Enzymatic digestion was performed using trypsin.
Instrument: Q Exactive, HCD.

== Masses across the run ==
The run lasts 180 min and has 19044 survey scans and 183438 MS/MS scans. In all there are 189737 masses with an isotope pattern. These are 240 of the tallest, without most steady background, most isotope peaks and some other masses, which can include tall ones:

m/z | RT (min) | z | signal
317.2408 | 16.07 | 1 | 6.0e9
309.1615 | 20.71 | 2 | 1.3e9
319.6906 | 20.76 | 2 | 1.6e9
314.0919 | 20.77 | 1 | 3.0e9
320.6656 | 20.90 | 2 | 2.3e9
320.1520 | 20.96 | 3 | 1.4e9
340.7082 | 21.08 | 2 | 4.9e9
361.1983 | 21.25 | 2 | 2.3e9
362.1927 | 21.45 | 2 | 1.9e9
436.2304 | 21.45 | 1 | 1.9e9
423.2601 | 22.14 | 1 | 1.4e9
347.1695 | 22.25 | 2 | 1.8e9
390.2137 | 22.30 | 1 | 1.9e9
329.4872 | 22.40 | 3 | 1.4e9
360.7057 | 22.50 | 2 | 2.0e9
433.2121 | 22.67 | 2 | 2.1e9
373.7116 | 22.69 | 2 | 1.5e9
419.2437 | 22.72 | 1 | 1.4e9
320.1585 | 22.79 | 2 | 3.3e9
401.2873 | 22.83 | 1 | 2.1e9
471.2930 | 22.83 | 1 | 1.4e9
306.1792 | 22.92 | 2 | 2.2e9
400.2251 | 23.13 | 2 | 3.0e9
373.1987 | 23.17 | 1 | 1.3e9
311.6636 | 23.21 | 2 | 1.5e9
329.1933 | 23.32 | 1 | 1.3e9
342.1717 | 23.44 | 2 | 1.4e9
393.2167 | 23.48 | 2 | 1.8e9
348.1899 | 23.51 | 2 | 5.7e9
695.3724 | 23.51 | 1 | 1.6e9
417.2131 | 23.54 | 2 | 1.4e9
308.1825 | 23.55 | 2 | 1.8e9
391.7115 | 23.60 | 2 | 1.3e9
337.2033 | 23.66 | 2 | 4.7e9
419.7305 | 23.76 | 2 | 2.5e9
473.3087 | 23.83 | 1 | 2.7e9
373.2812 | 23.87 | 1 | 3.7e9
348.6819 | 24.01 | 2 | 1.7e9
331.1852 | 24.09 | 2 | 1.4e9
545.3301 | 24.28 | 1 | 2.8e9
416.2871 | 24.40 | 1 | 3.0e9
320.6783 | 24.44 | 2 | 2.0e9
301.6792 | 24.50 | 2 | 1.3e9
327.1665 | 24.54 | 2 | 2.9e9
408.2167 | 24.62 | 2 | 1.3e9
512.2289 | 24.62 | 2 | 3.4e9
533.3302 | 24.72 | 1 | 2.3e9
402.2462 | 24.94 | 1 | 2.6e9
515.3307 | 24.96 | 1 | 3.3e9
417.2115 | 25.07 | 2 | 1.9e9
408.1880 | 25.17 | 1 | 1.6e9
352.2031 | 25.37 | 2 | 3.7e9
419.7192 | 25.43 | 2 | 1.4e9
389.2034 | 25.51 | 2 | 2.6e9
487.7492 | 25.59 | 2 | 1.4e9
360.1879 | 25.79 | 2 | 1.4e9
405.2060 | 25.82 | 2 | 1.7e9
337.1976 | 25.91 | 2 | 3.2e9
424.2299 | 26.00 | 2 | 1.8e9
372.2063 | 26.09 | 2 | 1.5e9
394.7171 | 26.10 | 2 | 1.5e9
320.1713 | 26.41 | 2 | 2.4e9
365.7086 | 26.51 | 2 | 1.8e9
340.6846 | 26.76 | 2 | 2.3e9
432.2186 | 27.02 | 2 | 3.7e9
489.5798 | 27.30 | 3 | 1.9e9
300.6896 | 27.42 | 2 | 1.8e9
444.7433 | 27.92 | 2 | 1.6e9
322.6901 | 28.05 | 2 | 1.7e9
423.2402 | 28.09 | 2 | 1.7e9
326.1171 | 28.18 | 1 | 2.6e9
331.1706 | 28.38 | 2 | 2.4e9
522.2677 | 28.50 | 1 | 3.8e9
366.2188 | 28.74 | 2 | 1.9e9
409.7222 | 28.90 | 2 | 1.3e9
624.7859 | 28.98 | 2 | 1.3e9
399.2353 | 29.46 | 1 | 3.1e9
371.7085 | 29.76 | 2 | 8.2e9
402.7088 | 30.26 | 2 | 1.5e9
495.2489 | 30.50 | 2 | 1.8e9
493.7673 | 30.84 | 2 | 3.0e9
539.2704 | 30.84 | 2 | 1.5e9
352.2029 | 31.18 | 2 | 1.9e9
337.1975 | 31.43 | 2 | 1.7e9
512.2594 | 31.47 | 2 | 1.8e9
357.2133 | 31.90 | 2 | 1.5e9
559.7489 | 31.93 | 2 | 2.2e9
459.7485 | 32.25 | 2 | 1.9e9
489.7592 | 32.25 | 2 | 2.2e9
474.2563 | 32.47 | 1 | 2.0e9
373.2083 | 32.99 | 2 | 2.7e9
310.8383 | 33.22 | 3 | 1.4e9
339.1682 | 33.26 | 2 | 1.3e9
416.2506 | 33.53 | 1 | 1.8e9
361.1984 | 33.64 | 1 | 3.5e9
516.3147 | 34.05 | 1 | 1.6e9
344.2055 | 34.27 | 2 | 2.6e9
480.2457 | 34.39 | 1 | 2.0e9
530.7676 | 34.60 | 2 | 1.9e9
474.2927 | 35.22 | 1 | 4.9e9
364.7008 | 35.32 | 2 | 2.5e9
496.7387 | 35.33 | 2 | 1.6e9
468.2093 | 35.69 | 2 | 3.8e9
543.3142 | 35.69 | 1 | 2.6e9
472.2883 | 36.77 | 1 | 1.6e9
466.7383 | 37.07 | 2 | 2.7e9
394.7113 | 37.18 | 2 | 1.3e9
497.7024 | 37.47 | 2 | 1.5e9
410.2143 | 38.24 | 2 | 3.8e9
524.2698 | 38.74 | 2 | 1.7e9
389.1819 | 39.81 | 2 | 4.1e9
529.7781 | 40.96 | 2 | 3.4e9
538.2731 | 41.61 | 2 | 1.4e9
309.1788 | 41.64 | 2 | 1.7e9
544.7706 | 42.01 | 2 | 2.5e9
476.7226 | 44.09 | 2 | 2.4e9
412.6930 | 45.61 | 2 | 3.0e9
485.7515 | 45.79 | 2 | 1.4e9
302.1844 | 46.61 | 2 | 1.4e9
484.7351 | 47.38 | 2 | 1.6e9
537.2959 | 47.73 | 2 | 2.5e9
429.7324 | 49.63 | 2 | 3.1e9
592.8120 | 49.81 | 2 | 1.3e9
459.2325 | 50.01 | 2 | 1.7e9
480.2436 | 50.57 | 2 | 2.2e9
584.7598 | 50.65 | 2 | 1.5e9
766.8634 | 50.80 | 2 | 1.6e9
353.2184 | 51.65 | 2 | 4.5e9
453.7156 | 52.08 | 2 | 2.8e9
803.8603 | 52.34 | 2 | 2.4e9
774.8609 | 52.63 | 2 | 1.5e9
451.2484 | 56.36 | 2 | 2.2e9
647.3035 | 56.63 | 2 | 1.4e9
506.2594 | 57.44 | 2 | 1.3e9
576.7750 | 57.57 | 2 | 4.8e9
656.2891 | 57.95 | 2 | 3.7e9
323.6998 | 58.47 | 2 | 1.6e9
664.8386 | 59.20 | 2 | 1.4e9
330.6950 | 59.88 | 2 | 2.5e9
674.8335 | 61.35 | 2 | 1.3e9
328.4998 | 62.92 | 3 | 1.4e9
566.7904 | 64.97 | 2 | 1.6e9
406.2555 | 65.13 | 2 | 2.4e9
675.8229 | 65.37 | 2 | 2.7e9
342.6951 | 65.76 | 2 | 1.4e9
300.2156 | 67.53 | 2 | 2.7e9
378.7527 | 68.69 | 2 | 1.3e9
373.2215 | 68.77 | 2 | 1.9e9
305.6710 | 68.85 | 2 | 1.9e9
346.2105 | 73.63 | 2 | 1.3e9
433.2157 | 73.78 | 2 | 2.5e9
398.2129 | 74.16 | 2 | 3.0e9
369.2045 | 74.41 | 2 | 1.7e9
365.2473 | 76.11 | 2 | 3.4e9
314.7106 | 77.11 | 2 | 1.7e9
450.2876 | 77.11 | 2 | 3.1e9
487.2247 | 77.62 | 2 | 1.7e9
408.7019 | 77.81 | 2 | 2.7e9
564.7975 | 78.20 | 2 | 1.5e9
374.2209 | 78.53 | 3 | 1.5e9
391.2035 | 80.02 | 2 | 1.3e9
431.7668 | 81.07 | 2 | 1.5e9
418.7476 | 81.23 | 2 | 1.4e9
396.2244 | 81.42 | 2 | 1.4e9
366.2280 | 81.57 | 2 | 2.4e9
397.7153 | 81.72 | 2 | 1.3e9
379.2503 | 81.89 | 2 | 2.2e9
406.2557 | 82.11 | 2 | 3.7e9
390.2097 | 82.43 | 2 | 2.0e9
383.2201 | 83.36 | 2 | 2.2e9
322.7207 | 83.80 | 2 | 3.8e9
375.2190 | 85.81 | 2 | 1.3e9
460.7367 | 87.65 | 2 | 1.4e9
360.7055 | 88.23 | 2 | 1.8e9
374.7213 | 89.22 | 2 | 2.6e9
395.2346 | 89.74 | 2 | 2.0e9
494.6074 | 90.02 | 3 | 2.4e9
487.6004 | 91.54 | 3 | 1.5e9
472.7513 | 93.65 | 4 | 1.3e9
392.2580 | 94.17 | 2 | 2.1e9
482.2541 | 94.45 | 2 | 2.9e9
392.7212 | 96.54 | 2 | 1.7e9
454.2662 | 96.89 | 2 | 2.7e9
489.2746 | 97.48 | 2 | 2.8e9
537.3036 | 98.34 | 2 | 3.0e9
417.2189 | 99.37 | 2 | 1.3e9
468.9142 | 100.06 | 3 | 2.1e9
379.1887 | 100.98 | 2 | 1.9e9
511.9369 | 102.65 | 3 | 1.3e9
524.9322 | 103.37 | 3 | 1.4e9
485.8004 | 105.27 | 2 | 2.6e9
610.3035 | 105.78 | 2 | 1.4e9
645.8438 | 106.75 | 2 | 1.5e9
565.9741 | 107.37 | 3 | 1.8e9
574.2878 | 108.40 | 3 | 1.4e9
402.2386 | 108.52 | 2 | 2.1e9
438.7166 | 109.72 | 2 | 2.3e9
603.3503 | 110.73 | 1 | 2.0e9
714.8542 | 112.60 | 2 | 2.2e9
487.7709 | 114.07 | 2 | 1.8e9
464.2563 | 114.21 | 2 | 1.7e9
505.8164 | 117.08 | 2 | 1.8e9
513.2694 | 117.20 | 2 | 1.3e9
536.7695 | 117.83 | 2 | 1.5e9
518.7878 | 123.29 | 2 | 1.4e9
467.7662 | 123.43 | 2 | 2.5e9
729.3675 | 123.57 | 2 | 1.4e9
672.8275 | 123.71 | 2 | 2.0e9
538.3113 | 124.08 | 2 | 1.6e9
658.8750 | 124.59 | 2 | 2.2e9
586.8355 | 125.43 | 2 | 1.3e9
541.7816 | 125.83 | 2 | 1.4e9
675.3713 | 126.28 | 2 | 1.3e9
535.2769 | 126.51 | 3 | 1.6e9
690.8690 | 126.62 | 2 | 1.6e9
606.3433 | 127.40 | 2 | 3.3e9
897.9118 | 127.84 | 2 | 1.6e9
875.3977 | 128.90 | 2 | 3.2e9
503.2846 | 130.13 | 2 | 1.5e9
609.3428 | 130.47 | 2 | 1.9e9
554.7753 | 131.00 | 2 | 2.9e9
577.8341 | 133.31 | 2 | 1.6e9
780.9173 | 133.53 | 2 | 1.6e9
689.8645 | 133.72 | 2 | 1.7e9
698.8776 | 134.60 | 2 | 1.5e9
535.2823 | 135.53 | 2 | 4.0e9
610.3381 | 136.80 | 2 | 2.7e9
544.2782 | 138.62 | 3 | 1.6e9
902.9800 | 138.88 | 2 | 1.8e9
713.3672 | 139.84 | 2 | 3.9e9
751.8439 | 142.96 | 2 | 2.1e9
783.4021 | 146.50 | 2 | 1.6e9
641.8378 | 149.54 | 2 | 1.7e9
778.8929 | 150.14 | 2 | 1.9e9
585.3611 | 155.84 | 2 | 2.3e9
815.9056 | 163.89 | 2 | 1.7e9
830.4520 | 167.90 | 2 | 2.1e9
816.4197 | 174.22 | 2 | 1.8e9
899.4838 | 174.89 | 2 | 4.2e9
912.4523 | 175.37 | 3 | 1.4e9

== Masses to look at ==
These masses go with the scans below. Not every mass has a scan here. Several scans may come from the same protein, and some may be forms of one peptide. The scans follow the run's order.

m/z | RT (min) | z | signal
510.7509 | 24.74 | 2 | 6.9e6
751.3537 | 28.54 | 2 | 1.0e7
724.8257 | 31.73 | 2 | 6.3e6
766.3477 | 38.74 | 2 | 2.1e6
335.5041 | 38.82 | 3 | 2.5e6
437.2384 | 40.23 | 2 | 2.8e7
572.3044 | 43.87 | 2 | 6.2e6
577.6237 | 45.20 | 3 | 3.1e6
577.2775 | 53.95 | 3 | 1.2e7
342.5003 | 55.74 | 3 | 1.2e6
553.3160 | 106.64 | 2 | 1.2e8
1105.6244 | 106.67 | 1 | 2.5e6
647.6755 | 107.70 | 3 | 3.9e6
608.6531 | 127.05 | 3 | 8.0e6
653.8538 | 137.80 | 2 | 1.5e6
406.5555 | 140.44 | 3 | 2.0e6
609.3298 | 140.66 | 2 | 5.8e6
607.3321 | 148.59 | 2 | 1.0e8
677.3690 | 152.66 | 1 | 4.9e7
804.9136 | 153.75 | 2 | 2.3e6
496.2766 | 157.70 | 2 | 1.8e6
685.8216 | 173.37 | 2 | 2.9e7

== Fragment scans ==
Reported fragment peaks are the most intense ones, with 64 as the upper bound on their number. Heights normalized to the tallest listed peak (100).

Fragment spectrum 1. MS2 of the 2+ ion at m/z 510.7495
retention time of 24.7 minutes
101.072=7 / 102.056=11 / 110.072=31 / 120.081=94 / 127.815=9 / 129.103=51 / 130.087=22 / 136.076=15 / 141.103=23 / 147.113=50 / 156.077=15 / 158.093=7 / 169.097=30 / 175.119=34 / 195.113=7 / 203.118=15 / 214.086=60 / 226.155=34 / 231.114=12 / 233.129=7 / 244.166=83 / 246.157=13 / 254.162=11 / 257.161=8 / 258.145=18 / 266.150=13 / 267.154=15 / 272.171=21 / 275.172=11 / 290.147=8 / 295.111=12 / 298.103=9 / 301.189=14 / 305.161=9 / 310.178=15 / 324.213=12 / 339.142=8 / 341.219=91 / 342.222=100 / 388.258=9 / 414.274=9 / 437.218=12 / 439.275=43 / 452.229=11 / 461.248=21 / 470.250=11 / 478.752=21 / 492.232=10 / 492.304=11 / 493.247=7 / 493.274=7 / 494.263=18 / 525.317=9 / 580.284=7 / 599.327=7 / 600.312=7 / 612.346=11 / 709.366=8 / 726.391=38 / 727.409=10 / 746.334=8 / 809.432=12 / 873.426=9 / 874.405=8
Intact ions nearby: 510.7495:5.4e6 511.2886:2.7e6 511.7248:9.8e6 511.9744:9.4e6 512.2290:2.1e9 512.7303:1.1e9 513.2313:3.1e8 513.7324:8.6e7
Putative IDs:
  FM(ox)NSHLQK: high, 99%
Protein: Probable ATP-dependent RNA helicase DDX6 (DDX6, Q5ZKB9)
Marked peaks: 147.113 -> y1 | 275.172 -> y2 | 388.258 -> y3 | 525.317 -> y4 | 612.346 -> y5 | 726.391 -> y6 | 873.426 -> y7 | 437.218 -> y7^2 | 295.111 -> b2 | 746.334 -> b6 | 129.103 -> y1-18 | 130.087 -> y1-17 | 257.161 -> y2-18 | 258.145 -> y2-17 | 709.366 -> y6-17 | 809.432 -> y7-64 | 231.114 -> b2-64 | 478.752 -> p-64^2 | 339.142 -> internal NSH | 452.229 -> internal NSHL | 101.072 -> imm. Q | 110.072 -> imm. H | 120.081 -> imm. F

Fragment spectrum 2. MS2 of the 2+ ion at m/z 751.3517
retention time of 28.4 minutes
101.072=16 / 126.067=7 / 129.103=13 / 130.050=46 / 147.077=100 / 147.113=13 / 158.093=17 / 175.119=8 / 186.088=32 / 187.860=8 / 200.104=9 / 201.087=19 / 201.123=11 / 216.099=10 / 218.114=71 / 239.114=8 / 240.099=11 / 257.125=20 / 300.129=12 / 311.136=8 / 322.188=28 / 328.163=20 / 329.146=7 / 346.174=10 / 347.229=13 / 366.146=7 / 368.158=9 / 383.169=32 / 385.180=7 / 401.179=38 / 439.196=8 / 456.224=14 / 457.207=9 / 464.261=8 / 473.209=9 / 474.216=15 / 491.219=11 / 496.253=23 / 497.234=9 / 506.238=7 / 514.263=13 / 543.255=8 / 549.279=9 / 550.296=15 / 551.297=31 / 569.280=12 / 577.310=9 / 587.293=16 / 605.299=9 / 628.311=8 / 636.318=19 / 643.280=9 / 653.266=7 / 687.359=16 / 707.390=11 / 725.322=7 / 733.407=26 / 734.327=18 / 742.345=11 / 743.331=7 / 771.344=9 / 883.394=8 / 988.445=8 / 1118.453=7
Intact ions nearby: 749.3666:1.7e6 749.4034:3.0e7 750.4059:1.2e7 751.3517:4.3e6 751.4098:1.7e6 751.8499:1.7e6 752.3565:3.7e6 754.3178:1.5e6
Putative IDs:
  NANTINNGTQQQAQ: high, 99%
Protein: Probable ATP-dependent RNA helicase DDX6 (DDX6, Q5ZKB9)
Marked peaks: 147.077 -> y1 | 218.114 -> y2 | 346.174 -> y3 | 988.445 -> y9 | 186.088 -> b2 | 300.129 -> b3 | 401.179 -> b4 | 514.263 -> b5 | 628.311 -> b6 | 742.345 -> b7 | 130.050 -> y1-17 | 200.104 -> y2-18 | 201.087 -> y2-17 | 328.163 -> y3-18 | 329.146 -> y3-17 | 456.224 -> y4-18 | 457.207 -> y4-17 | 743.331 -> y7-17 | 383.169 -> b4-18 | 496.253 -> b5-18 | 497.234 -> b5-17 | 725.322 -> b7-17 | 883.394 -> b9-17 | 158.093 -> a2 | 216.099 -> internal NT | 257.125 -> internal QQ | 101.072 -> imm. Q

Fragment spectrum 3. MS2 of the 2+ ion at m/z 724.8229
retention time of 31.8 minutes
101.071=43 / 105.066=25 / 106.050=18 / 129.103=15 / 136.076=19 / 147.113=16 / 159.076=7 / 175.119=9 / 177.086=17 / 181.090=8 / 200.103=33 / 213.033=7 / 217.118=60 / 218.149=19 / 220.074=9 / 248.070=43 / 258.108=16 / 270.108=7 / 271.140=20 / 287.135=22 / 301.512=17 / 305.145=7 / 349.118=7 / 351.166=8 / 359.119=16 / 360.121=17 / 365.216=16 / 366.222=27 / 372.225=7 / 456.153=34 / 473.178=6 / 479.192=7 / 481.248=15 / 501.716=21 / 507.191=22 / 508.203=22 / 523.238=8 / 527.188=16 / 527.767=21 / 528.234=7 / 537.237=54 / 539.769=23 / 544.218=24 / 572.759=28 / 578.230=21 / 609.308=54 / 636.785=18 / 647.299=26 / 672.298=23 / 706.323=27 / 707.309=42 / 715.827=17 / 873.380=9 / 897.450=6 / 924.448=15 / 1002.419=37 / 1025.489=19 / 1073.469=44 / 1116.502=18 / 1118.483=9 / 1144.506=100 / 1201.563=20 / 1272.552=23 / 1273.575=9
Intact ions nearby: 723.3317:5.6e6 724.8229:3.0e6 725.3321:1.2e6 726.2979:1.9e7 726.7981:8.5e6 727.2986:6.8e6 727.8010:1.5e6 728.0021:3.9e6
Putative IDs:
  SC(cam)TAARPEEAAQAS: high, 99%
Protein: CWF19-like protein 1 (CWF19L1, A0A8V0Y310)
Marked peaks: 106.050 -> y1 | 177.086 -> y2 | 305.145 -> y3 | 1201.563 -> y12 | 248.070 -> b2 | 349.118 -> b3 | 647.299 -> b6 | 873.380 -> b8 | 1002.419 -> b9 | 501.716 -> b9^2 | 1073.469 -> b10 | 537.237 -> b10^2 | 1144.506 -> b11 | 572.759 -> b11^2 | 1272.552 -> b12 | 636.785 -> b12^2 | 672.298 -> b13^2 | 159.076 -> y2-18 | 287.135 -> y3-18 | 473.178 -> b5-18 | 528.234 -> b10-18^2 | 220.074 -> a2 | 1116.502 -> a11 | 715.827 -> p-18^2 | 200.103 -> internal AQ | 271.140 -> internal AAQ | 101.071 -> imm. Q

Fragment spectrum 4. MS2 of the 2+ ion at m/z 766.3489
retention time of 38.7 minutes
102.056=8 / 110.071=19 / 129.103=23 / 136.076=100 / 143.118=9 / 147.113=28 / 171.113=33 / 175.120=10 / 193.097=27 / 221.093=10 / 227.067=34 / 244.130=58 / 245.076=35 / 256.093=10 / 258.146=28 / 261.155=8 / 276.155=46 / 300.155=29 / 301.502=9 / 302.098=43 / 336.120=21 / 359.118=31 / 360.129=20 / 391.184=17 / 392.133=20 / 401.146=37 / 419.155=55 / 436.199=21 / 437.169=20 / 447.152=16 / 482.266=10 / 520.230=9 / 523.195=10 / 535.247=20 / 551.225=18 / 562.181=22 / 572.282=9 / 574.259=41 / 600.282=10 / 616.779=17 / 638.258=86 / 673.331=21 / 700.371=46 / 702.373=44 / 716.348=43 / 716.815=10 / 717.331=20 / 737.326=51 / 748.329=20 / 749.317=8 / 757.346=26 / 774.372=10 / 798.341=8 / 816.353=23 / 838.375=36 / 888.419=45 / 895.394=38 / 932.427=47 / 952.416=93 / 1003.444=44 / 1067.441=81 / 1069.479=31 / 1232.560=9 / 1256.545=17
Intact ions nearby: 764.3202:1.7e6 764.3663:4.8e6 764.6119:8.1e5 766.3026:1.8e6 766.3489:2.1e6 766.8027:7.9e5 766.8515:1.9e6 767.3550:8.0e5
Putative IDs:
  VAEYHSEPVEDEK: high, 99%
Protein: Probable ATP-dependent RNA helicase DDX6 (DDX6, Q5ZKB9)
Marked peaks: 147.113 -> y1 | 276.155 -> y2 | 391.184 -> y3 | 520.230 -> y4 | 716.348 -> y6 | 932.427 -> y8 | 1069.479 -> y9 | 535.247 -> y9^2 | 1232.560 -> y10 | 616.779 -> y10^2 | 716.815 -> y12^2 | 171.113 -> b2 | 300.155 -> b3 | 600.282 -> b5 | 816.353 -> b7 | 1256.545 -> b11 | 129.103 -> y1-18 | 258.146 -> y2-18 | 798.341 -> b7-18 | 895.394 -> b8-18 | 143.118 -> a2 | 572.282 -> a5 | 757.346 -> p-18^2 | 102.056 -> imm. E | 110.071 -> imm. H | 136.076 -> imm. Y

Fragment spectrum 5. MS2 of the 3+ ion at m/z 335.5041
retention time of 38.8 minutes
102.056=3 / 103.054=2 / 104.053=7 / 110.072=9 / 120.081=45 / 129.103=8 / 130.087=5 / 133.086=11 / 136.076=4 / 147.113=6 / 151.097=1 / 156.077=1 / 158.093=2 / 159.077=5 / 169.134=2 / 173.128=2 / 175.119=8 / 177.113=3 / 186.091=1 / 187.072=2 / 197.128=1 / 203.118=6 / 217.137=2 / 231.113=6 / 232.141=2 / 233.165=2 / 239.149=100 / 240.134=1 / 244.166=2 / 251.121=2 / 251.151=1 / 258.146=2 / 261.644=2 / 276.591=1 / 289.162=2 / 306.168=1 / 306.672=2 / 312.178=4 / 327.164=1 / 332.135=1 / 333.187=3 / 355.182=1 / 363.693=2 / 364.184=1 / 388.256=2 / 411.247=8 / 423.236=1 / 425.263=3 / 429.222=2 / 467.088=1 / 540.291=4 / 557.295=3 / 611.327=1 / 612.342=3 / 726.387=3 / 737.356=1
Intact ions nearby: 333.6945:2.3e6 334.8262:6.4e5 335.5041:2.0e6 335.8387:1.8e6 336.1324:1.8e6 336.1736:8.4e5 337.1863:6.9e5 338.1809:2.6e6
Relative to scan 1, the neutral mass is about 15.99 Da lighter. Recurring here: that scan's y1, y3, y5 and y6. Shifted by that mass, divided by the ion's charge: that scan's y7^2 to 429.222.
Putative IDs:
  FMNSHLQK: medium, 70%
Protein: Probable ATP-dependent RNA helicase DDX6 (DDX6, Q5ZKB9), if the peptide is right
Marked peaks: 147.113 -> y1 | 388.256 -> y3 | 612.342 -> y5 | 306.672 -> y5^2 | 726.387 -> y6 | 363.693 -> y6^2 | 429.222 -> y7^2 | 129.103 -> y1-18 | 130.087 -> y1-17 | 258.146 -> y2-17 | 355.182 -> y6-17^2 | 251.121 -> a2 | 104.053 -> imm. M | 110.072 -> imm. H | 120.081 -> imm. F

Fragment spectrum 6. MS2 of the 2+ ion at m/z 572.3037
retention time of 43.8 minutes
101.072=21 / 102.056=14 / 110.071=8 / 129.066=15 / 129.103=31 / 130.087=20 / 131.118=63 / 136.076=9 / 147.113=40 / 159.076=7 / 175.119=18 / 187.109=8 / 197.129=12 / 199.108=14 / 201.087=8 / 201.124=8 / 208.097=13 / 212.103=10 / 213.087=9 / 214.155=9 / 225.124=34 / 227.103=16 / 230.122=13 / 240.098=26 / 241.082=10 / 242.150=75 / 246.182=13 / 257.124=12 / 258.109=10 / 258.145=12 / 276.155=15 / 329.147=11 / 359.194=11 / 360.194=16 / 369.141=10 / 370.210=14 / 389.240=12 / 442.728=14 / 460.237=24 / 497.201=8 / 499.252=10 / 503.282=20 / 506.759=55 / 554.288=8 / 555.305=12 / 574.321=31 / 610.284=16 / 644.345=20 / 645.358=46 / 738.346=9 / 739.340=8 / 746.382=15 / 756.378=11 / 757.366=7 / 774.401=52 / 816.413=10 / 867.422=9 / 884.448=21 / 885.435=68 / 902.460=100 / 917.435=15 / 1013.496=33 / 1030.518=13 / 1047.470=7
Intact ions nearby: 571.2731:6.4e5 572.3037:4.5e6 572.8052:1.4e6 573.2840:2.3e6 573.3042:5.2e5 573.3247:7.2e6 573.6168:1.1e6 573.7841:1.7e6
Putative IDs:
  IQQEAANLEK: high, 99%
Protein: Centrosomal protein 135 (CEP135, A0A8V0YR31)
Marked peaks: 147.113 -> y1 | 276.155 -> y2 | 389.240 -> y3 | 503.282 -> y4 | 574.321 -> y5 | 645.358 -> y6 | 774.401 -> y7 | 902.460 -> y8 | 1030.518 -> y9 | 242.150 -> b2 | 370.210 -> b3 | 499.252 -> b4 | 129.103 -> y1-18 | 130.087 -> y1-17 | 258.145 -> y2-18 | 884.448 -> y8-18 | 885.435 -> y8-17 | 442.728 -> y8-18^2 | 1013.496 -> y9-17 | 506.759 -> y9-18^2 | 225.124 -> b2-17 | 738.346 -> b7-17 | 214.155 -> a2 | 201.087 -> internal EA | 240.098 -> internal QE-18 | 257.124 -> internal QQ | 258.109 -> internal QE | 329.147 -> internal QEA | 101.072 -> imm. Q | 102.056 -> imm. E

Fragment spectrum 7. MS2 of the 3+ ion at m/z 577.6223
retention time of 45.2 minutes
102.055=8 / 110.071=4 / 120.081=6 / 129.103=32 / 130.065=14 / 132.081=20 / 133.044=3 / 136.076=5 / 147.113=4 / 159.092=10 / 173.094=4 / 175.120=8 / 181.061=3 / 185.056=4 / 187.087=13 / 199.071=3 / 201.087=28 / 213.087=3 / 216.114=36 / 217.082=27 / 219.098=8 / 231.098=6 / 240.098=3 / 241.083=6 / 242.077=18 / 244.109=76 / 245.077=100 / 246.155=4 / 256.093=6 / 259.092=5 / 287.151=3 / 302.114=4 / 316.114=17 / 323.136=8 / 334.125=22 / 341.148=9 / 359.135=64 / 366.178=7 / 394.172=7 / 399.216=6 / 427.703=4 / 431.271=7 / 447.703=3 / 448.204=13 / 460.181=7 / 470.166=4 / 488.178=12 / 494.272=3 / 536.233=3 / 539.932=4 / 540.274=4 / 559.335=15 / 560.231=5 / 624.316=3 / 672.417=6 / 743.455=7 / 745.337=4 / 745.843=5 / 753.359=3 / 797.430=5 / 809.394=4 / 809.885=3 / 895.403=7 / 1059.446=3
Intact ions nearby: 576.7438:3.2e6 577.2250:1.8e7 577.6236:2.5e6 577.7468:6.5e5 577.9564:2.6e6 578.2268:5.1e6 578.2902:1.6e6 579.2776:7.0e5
Putative IDs:
  IKEEDDEEALQK(cam)AR: low, 40%
Protein: Immunoglobulin binding protein 1 (IGBP1, A0A8V0Z1T4), if the peptide is right
Marked peaks: 175.120 -> y1 | 246.155 -> y2 | 431.271 -> y3 | 559.335 -> y4 | 672.417 -> y5 | 743.455 -> y6 | 745.337 -> y12^2 | 809.394 -> y13^2 | 539.932 -> y13^3 | 1059.446 -> b9 | 102.055 -> imm. E | 745.843 -> y12^2 iso1

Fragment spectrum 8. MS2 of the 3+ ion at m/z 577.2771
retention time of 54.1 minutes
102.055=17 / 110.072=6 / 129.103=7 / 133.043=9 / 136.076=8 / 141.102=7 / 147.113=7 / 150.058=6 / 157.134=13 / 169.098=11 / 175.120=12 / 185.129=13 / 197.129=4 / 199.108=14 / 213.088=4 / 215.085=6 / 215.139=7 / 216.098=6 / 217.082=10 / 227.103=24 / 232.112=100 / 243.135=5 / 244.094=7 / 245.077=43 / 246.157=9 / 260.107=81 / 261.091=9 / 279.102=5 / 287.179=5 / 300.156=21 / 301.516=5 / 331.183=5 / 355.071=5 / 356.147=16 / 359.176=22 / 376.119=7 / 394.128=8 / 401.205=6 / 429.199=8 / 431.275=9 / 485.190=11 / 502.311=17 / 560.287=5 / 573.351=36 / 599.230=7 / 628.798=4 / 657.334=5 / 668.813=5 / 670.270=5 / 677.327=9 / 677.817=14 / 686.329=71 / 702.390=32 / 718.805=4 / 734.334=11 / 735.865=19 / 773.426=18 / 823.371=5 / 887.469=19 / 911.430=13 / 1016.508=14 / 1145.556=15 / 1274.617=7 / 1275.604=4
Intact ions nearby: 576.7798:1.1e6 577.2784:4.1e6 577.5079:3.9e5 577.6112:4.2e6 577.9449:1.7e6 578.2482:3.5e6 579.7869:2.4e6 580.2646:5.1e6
Putative IDs: no reliable match

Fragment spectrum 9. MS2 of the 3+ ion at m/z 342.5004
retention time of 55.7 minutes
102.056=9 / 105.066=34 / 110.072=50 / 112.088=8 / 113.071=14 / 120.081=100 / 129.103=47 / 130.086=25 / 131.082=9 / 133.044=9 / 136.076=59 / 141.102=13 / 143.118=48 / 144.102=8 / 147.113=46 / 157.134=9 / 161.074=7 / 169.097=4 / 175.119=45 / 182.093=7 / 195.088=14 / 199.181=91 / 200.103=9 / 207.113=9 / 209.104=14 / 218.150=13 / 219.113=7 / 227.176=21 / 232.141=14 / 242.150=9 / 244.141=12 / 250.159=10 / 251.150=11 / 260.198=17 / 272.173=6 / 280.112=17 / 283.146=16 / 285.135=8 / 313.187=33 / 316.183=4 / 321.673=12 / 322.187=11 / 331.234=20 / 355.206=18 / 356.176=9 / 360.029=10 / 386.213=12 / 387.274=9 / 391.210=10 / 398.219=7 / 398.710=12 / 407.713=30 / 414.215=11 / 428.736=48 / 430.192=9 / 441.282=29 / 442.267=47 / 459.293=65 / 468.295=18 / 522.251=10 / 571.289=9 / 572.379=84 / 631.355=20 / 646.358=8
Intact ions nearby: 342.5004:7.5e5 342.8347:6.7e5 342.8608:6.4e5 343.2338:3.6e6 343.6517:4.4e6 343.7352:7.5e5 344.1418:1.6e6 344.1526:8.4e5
Putative IDs:
  SC(cam)FYIHAK: fairly high, 85%
Protein: Probable ATP-dependent RNA helicase DDX6 (DDX6, Q5ZKB9) (or a close relative)
Marked peaks: 147.113 -> y1 | 218.150 -> y2 | 355.206 -> y3 | 468.295 -> y4 | 631.355 -> y5 | 316.183 -> y5^2 | 129.103 -> y1-18 | 130.086 -> y1-17 | 322.187 -> internal IHA | 414.215 -> internal YIH | 110.072 -> imm. H | 120.081 -> imm. F | 133.044 -> imm. C(cam) | 136.076 -> imm. Y

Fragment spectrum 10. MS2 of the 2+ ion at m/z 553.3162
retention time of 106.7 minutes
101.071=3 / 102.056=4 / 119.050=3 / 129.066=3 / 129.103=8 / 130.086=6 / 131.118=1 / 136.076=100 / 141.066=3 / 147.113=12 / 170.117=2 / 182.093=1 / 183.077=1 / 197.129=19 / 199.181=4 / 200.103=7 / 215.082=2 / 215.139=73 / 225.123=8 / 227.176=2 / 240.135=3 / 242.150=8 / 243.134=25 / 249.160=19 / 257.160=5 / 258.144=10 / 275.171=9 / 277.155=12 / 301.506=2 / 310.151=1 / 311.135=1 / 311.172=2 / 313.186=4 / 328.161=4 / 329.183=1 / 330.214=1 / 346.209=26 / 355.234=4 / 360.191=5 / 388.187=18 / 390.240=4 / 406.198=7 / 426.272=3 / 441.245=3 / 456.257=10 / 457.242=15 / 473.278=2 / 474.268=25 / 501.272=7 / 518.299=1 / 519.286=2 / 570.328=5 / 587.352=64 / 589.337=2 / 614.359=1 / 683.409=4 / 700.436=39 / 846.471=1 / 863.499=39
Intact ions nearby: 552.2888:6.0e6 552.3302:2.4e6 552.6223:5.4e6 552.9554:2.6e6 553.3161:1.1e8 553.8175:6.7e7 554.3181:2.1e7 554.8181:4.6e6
Putative IDs:
  ELYLLQAQK: high, 99%
Protein: Immunoglobulin binding protein 1 (IGBP1, A0A8V0Z1T4)
Marked peaks: 147.113 -> y1 | 275.171 -> y2 | 346.209 -> y3 | 474.268 -> y4 | 587.352 -> y5 | 700.436 -> y6 | 863.499 -> y7 | 243.134 -> b2 | 406.198 -> b3 | 519.286 -> b4 | 129.103 -> y1-18 | 130.086 -> y1-17 | 257.160 -> y2-18 | 258.144 -> y2-17 | 329.183 -> y3-17 | 456.257 -> y4-18 | 457.242 -> y4-17 | 570.328 -> y5-17 | 683.409 -> y6-17 | 846.471 -> y7-17 | 225.123 -> b2-18 | 388.187 -> b3-18 | 501.272 -> b4-18 | 614.359 -> b5-18 | 102.056 -> a1 | 215.139 -> a2 | 199.181 -> internal LL-28 | 200.103 -> internal QA | 227.176 -> internal LL | 242.150 -> internal LQ | 249.160 -> internal LY-28 | 277.155 -> internal LY | 313.186 -> internal LQA | 328.161 -> internal QAQ | 355.234 -> internal LLQ | 390.240 -> internal LYL | 426.272 -> internal LLQA | 441.245 -> internal LQAQ | 518.299 -> internal YLLQ | 101.071 -> imm. Q | 136.076 -> imm. Y

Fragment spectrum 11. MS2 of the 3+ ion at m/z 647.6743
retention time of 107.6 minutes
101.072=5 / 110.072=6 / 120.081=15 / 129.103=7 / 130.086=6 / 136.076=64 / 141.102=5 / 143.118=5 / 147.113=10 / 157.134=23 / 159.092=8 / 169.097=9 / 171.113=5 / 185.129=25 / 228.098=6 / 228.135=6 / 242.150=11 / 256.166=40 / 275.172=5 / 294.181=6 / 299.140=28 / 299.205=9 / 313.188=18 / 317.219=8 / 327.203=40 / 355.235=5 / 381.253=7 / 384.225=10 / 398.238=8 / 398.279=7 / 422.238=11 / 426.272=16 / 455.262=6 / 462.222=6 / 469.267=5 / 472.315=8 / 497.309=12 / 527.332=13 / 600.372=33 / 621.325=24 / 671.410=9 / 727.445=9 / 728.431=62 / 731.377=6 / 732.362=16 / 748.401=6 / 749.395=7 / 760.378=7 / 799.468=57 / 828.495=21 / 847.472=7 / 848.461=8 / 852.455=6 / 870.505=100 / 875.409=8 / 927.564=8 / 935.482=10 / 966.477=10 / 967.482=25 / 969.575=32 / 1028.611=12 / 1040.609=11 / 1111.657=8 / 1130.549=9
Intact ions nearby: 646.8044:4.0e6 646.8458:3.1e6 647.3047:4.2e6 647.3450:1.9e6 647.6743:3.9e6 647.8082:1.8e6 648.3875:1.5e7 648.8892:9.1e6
Putative IDs: unassigned

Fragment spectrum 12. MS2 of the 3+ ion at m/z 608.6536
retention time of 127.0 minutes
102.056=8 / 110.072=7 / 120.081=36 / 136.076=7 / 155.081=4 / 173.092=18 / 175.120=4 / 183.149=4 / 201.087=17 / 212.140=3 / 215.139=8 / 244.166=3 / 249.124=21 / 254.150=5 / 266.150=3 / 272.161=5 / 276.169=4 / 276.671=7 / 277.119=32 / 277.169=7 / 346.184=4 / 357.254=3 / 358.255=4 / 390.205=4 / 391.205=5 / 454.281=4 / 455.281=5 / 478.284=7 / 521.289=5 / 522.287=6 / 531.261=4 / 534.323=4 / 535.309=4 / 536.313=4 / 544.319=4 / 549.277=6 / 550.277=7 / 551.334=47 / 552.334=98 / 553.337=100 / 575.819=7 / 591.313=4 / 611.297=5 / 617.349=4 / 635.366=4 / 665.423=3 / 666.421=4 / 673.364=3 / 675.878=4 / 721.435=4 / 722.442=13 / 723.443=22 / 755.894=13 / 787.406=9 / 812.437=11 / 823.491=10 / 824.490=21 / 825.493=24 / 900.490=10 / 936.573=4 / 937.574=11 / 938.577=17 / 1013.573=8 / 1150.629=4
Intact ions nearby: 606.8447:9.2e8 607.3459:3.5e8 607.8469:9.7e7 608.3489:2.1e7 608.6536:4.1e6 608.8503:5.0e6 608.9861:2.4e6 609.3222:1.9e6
Putative IDs:
  AELC(cam)SLHLLNEQLQR: high, 99%
Protein: Centrosomal protein 135 (CEP135, A0A8V0YR31)
Marked peaks: 175.120 -> y1 | 544.319 -> y4 | 673.364 -> y5 | 787.406 -> y6 | 900.490 -> y7 | 1013.573 -> y8 | 1150.629 -> y9 | 575.819 -> y9^2 | 675.878 -> y11^2 | 755.894 -> y12^2 | 812.437 -> y13^2 | 201.087 -> b2 | 173.092 -> a2 | 102.056 -> imm. E | 110.072 -> imm. H

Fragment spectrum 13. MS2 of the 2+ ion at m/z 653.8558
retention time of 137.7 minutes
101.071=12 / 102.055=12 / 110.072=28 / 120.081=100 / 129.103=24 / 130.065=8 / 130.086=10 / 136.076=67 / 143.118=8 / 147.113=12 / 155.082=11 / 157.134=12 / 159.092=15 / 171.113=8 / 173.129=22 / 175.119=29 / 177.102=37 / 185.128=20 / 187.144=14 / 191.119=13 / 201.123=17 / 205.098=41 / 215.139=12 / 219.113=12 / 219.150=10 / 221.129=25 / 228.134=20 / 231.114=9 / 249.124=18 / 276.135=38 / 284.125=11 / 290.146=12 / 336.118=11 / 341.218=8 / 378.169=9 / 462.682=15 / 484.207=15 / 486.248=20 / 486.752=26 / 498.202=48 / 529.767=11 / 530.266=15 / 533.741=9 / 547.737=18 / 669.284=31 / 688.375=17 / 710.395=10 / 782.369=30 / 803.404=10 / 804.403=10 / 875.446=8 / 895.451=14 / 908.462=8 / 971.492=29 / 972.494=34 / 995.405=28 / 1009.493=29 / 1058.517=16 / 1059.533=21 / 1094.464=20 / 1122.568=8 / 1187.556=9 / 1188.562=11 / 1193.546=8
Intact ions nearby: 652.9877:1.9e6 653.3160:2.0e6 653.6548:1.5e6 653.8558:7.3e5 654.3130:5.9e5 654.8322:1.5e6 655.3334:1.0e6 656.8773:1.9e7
Putative IDs:
  LAINLITYDDR: high, 99%
Protein: Probable ATP-dependent RNA helicase DDX6 (DDX6, Q5ZKB9)
Marked peaks: 175.119 -> y1 | 290.146 -> y2 | 669.284 -> y5 | 782.369 -> y6 | 895.451 -> y7 | 1009.493 -> y8 | 185.128 -> b2 | 157.134 -> a2 | 341.218 -> internal INL | 136.076 -> imm. Y

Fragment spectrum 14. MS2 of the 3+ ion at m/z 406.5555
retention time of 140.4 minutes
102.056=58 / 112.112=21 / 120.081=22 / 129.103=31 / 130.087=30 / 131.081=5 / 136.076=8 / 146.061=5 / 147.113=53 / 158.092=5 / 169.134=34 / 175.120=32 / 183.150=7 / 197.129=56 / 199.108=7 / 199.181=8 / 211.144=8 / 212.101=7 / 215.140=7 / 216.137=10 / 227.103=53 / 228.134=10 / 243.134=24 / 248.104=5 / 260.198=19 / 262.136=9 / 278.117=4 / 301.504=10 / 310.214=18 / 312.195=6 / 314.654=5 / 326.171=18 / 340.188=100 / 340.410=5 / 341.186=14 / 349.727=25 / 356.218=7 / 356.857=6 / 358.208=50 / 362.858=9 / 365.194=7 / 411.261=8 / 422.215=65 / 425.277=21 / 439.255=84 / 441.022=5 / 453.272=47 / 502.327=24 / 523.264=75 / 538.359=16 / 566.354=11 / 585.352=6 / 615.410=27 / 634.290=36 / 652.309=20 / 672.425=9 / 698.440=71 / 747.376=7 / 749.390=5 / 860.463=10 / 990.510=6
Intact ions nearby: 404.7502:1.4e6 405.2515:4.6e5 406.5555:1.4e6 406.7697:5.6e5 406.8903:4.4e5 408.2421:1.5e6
Putative IDs:
  LPELLETGW(kyn)R: fairly high, 90%
Protein: Immunoglobulin binding protein 1 (IGBP1, A0A8V0Z1T4)
Marked peaks: 175.120 -> y1 | 365.194 -> y2 | 422.215 -> y3 | 523.264 -> y4 | 262.136 -> y4^2 | 652.309 -> y5 | 211.144 -> b2 | 340.188 -> b3 | 453.272 -> b4 | 566.354 -> b5 | 158.092 -> y1-17 | 634.290 -> y5-18 | 747.376 -> y6-18 | 860.463 -> y7-18 | 183.150 -> a2 | 312.195 -> a3 | 425.277 -> a4 | 538.359 -> a5 | 356.218 -> internal ELL | 102.056 -> imm. E

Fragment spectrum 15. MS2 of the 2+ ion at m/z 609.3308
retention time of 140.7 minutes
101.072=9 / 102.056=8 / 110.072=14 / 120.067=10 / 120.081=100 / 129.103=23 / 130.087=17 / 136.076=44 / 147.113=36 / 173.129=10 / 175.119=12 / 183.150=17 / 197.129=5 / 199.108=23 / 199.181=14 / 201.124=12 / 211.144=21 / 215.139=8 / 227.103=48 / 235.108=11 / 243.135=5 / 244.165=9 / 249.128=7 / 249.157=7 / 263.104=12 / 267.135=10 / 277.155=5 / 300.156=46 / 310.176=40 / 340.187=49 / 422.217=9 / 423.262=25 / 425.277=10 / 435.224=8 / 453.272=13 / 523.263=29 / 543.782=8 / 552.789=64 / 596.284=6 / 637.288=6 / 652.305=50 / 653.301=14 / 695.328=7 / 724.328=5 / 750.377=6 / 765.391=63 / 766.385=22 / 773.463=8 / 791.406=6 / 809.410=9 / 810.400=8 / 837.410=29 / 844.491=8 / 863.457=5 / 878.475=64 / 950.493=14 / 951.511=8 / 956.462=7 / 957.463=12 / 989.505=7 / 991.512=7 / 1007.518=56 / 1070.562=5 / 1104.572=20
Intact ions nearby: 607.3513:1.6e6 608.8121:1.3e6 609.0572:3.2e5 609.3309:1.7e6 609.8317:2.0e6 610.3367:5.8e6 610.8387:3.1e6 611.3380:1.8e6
The same neutral mass as scan 14, in a different charge state and at about the same time. Shared peaks include scan 14's b2, b3, b4, y1, y3, y4 and y5.
Putative IDs:
  LPELLETGW(kyn)R: fairly high, 90%
Protein: Immunoglobulin binding protein 1 (IGBP1, A0A8V0Z1T4)
Marked peaks: 175.119 -> y1 | 422.217 -> y3 | 523.263 -> y4 | 652.305 -> y5 | 765.391 -> y6 | 878.475 -> y7 | 1007.518 -> y8 | 1104.572 -> y9 | 552.789 -> y9^2 | 211.144 -> b2 | 340.187 -> b3 | 453.272 -> b4 | 989.505 -> y8-18 | 543.782 -> y9-18^2 | 183.150 -> a2 | 425.277 -> a4 | 102.056 -> imm. E

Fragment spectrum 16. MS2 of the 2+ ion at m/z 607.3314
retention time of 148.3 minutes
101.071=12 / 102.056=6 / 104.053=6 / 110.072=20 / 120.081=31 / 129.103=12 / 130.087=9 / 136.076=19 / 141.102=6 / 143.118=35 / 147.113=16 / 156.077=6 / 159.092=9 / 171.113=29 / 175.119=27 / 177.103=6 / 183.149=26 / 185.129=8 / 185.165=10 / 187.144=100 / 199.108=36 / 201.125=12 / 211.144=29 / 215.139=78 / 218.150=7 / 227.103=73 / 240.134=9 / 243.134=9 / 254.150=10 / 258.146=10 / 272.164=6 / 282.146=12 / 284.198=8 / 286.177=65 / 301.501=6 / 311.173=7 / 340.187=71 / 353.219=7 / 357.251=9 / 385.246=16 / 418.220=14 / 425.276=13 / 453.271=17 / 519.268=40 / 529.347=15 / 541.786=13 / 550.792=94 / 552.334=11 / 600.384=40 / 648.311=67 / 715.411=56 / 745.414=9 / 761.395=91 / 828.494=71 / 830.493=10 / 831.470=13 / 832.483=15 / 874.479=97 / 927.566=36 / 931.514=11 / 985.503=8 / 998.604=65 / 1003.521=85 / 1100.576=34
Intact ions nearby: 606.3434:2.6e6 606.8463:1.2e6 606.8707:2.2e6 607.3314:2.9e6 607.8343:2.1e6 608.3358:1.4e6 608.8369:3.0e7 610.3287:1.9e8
Compared with scan 14, the neutral mass is about 4.00 Da lighter. Recurring here: scan 14's b2, b3, b4 and y1. Shifted by that mass: scan 14's y3 to 418.220, y4 to 519.268, y5 to 648.311.
Putative IDs:
  LPELLETGWR: high, 99%
Protein: Immunoglobulin binding protein 1 (IGBP1, A0A8V0Z1T4)
Marked peaks: 175.119 -> y1 | 418.220 -> y3 | 519.268 -> y4 | 648.311 -> y5 | 761.395 -> y6 | 874.479 -> y7 | 1003.521 -> y8 | 1100.576 -> y9 | 550.792 -> y9^2 | 211.144 -> b2 | 340.187 -> b3 | 453.271 -> b4 | 985.503 -> y8-18 | 541.786 -> y9-18^2 | 183.149 -> a2 | 425.276 -> a4 | 199.108 -> internal PE-28 | 215.139 -> internal EL-28 | 227.103 -> internal PE | 243.134 -> internal EL | 102.056 -> imm. E | 159.092 -> imm. W

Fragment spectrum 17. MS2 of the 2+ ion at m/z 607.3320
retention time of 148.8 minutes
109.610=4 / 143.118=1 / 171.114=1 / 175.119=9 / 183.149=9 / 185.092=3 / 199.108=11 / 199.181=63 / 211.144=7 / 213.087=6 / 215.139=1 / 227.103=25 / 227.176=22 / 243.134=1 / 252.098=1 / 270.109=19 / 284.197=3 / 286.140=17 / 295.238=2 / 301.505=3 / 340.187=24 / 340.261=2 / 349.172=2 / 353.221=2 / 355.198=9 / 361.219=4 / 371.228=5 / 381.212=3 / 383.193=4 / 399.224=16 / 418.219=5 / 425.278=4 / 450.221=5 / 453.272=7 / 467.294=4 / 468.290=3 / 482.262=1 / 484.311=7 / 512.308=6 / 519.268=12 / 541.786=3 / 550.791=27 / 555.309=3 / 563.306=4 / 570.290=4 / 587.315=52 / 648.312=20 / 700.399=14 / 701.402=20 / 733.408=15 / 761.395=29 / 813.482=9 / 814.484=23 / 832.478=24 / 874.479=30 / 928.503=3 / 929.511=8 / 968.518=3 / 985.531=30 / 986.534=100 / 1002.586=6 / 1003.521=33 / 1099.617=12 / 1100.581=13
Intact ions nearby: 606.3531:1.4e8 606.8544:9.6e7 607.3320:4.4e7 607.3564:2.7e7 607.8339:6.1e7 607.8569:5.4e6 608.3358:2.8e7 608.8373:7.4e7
The same precursor as scan 16. Shared peaks include scan 16's y3, y4, y5, y6, y7, y8, y9 and y9^2.
Putative IDs:
  LPELLETGWR: high, 99%
Protein: Immunoglobulin binding protein 1 (IGBP1, A0A8V0Z1T4)
Marked peaks: 175.119 -> y1 | 418.219 -> y3 | 519.268 -> y4 | 648.312 -> y5 | 761.395 -> y6 | 874.479 -> y7 | 1003.521 -> y8 | 1100.581 -> y9 | 550.791 -> y9^2 | 211.144 -> b2 | 340.187 -> b3 | 453.272 -> b4 | 541.786 -> y9-18^2 | 183.149 -> a2 | 425.278 -> a4
Probably mixed in: LLGDLLPESVR, charge 2, m/z 606.35; its peaks: 227.176 -> b2 | 284.197 -> b3 | 361.219 -> y3 | 399.224 -> b4 | 512.308 -> b5 | 587.315 -> y5 | 700.399 -> y6 | 813.482 -> y7 | 985.531 -> y9

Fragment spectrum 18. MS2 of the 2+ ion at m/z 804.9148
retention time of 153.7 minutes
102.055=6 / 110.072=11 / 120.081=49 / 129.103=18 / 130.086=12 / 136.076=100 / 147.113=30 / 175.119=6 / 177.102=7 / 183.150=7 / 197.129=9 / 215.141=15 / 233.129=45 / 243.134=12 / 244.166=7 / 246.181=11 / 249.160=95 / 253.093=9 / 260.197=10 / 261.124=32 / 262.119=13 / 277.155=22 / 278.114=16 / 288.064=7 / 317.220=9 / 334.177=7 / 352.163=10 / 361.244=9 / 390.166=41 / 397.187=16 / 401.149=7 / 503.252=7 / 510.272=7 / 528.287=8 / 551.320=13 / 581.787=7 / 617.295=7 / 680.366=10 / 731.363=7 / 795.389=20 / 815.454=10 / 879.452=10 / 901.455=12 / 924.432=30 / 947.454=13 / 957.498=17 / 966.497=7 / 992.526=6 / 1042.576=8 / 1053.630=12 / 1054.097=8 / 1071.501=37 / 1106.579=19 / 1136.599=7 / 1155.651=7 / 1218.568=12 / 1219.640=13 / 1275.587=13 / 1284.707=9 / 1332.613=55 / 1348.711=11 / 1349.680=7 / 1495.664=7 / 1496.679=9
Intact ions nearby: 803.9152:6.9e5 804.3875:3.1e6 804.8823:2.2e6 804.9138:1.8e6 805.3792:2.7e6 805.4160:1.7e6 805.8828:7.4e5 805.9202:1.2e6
Putative IDs:
  PYEINLM(ox)EELTLK: high, 99%
Protein: Probable ATP-dependent RNA helicase DDX6 (DDX6, Q5ZKB9) (or a close relative)
Marked peaks: 147.113 -> y1 | 260.197 -> y2 | 361.244 -> y3 | 879.452 -> y7 | 992.526 -> y8 | 1106.579 -> y9 | 1348.711 -> y11 | 261.124 -> b2 | 390.166 -> b3 | 503.252 -> b4 | 617.295 -> b5 | 129.103 -> y1-18 | 130.086 -> y1-17 | 815.454 -> y7-64 | 1042.576 -> y9-64 | 1284.707 -> y11-64 | 1071.501 -> b9-64 | 1332.613 -> b11-17 | 233.129 -> a2 | 102.055 -> imm. E | 136.076 -> imm. Y

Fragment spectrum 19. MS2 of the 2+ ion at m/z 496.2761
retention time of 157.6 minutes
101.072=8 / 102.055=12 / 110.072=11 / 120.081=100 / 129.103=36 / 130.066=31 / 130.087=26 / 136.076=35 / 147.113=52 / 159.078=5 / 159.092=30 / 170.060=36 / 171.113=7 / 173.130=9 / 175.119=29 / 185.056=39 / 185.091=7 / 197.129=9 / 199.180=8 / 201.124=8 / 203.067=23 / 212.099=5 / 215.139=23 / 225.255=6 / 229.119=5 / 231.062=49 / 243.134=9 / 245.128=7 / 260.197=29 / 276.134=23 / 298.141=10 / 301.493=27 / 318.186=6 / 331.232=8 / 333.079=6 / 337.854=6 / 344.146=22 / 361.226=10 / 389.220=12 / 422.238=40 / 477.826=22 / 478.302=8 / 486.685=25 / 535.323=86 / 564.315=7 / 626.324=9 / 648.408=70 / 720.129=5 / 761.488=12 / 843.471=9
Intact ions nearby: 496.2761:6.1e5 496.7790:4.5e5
Putative IDs:
  DDLLGFALK: high, 99%
Protein: Phosphoserine aminotransferase (PSAT1, A0A3S5ZPF7, Bos taurus)
Marked peaks: 147.113 -> y1 | 260.197 -> y2 | 331.232 -> y3 | 478.302 -> y4 | 535.323 -> y5 | 648.408 -> y6 | 761.488 -> y7 | 231.062 -> b2 | 344.146 -> b3 | 129.103 -> y1-18 | 130.087 -> y1-17 | 203.067 -> a2 | 171.113 -> internal LG | 201.124 -> internal DL-28 | 229.119 -> internal DL | 276.134 -> internal GFA | 389.220 -> internal LGFA | 120.081 -> imm. F

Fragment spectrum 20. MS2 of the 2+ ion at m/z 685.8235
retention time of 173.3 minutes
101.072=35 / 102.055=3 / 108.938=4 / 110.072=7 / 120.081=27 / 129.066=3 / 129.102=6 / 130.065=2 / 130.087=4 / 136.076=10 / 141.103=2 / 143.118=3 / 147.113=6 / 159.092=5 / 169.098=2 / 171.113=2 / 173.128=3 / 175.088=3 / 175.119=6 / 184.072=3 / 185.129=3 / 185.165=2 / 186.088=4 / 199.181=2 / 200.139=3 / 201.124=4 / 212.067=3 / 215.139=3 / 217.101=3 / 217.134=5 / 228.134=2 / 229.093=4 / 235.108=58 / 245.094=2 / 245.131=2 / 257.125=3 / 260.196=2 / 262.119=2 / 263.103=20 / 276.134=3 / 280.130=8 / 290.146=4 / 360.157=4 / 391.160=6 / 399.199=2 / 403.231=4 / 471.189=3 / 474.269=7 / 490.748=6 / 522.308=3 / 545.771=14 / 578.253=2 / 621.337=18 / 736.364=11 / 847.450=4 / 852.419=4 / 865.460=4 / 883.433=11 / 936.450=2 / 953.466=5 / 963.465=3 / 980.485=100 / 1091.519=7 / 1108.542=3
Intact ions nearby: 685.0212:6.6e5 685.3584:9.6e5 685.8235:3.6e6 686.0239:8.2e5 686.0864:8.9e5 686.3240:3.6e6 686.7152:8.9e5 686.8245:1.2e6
Putative IDs:
  DFQPFDFALRD: high, 99%
Protein: CWF19-like protein 1 (CWF19L1, A0A8V0Y310)
Marked peaks: 290.146 -> y2 | 403.231 -> y3 | 474.269 -> y4 | 621.337 -> y5 | 736.364 -> y6 | 883.433 -> y7 | 980.485 -> y8 | 490.748 -> y8^2 | 1108.542 -> y9 | 263.103 -> b2 | 391.160 -> b3 | 963.465 -> y8-17 | 1091.519 -> y9-17 | 545.771 -> y9-18^2 | 245.094 -> b2-18 | 471.189 -> b4-17 | 235.108 -> a2 | 185.129 -> internal AL | 217.134 -> internal PF-28 | 245.131 -> internal PF | 276.134 -> internal FQ | 360.157 -> internal PFD | 101.072 -> imm. Q | 120.081 -> imm. F
Probably mixed in: GAQAAIVVYDITNTDTFVR, charge 3, m/z 685.35; its peaks: 129.066 -> b2 | 175.119 -> y1 | 257.125 -> b3 | 399.199 -> b5 | 522.308 -> y4 | 852.419 -> y7 | 953.466 -> y8

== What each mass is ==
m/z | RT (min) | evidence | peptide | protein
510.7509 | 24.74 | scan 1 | FM(ox)NSHLQK | DDX6
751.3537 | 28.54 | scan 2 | NANTINNGTQQQAQ | DDX6
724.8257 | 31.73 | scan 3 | SC(cam)TAARPEEAAQAS | CWF19L1
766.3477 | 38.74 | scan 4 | VAEYHSEPVEDEK | DDX6
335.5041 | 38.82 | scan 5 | FMNSHLQK (uncertain) | DDX6, if the peptide is right
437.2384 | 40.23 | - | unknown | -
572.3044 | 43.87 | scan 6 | IQQEAANLEK | CEP135
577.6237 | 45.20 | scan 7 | IKEEDDEEALQK(cam)AR (only a guess) | IGBP1, if the peptide is right
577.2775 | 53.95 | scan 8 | unknown | -
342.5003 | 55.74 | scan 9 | SC(cam)FYIHAK | DDX6 (or a close relative)
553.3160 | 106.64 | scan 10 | ELYLLQAQK | IGBP1
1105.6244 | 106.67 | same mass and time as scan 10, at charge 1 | ELYLLQAQK | IGBP1
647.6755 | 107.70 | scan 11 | unknown | -
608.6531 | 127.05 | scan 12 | AELC(cam)SLHLLNEQLQR | CEP135
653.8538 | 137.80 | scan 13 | LAINLITYDDR | DDX6
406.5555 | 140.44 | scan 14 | LPELLETGW(kyn)R | IGBP1
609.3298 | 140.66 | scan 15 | LPELLETGW(kyn)R | IGBP1
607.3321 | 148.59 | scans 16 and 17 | LPELLETGWR | IGBP1
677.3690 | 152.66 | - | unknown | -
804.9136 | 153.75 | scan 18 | PYEINLM(ox)EELTLK | DDX6 (or a close relative)
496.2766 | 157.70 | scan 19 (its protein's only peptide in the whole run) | DDLLGFALK | PSAT1 (rests on one peptide)
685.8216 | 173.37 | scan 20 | DFQPFDFALRD | CWF19L1

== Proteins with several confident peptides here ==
- Scans 1, 2, 4, 9, 13 and 18: 6 peptides of Probable ATP-dependent RNA helicase DDX6 (DDX6, Q5ZKB9). These scans cover residues 47-60, 287-307, 360-367, 433-443 and 470-482 of its 483 residues. 2 of the peptides could also come from a close relative. Scan 5 may belong here too.
- Scans 3 and 20: 2 peptides of CWF19-like protein 1 (CWF19L1, A0A8V0Y310). These scans cover residues 474-487 and 492-502 of its 502 residues.
- Scans 6 and 12: 2 peptides of Centrosomal protein 135 (CEP135, A0A8V0YR31). These scans cover residues 582-591 and 652-666 of its 1150 residues.
- Scans 10, 14, 15, 16 and 17: 2 peptides of Immunoglobulin binding protein 1 (IGBP1, A0A8V0Z1T4). These scans cover residues 33-42 and 210-218 of its 360 residues. Scan 7 may belong here too.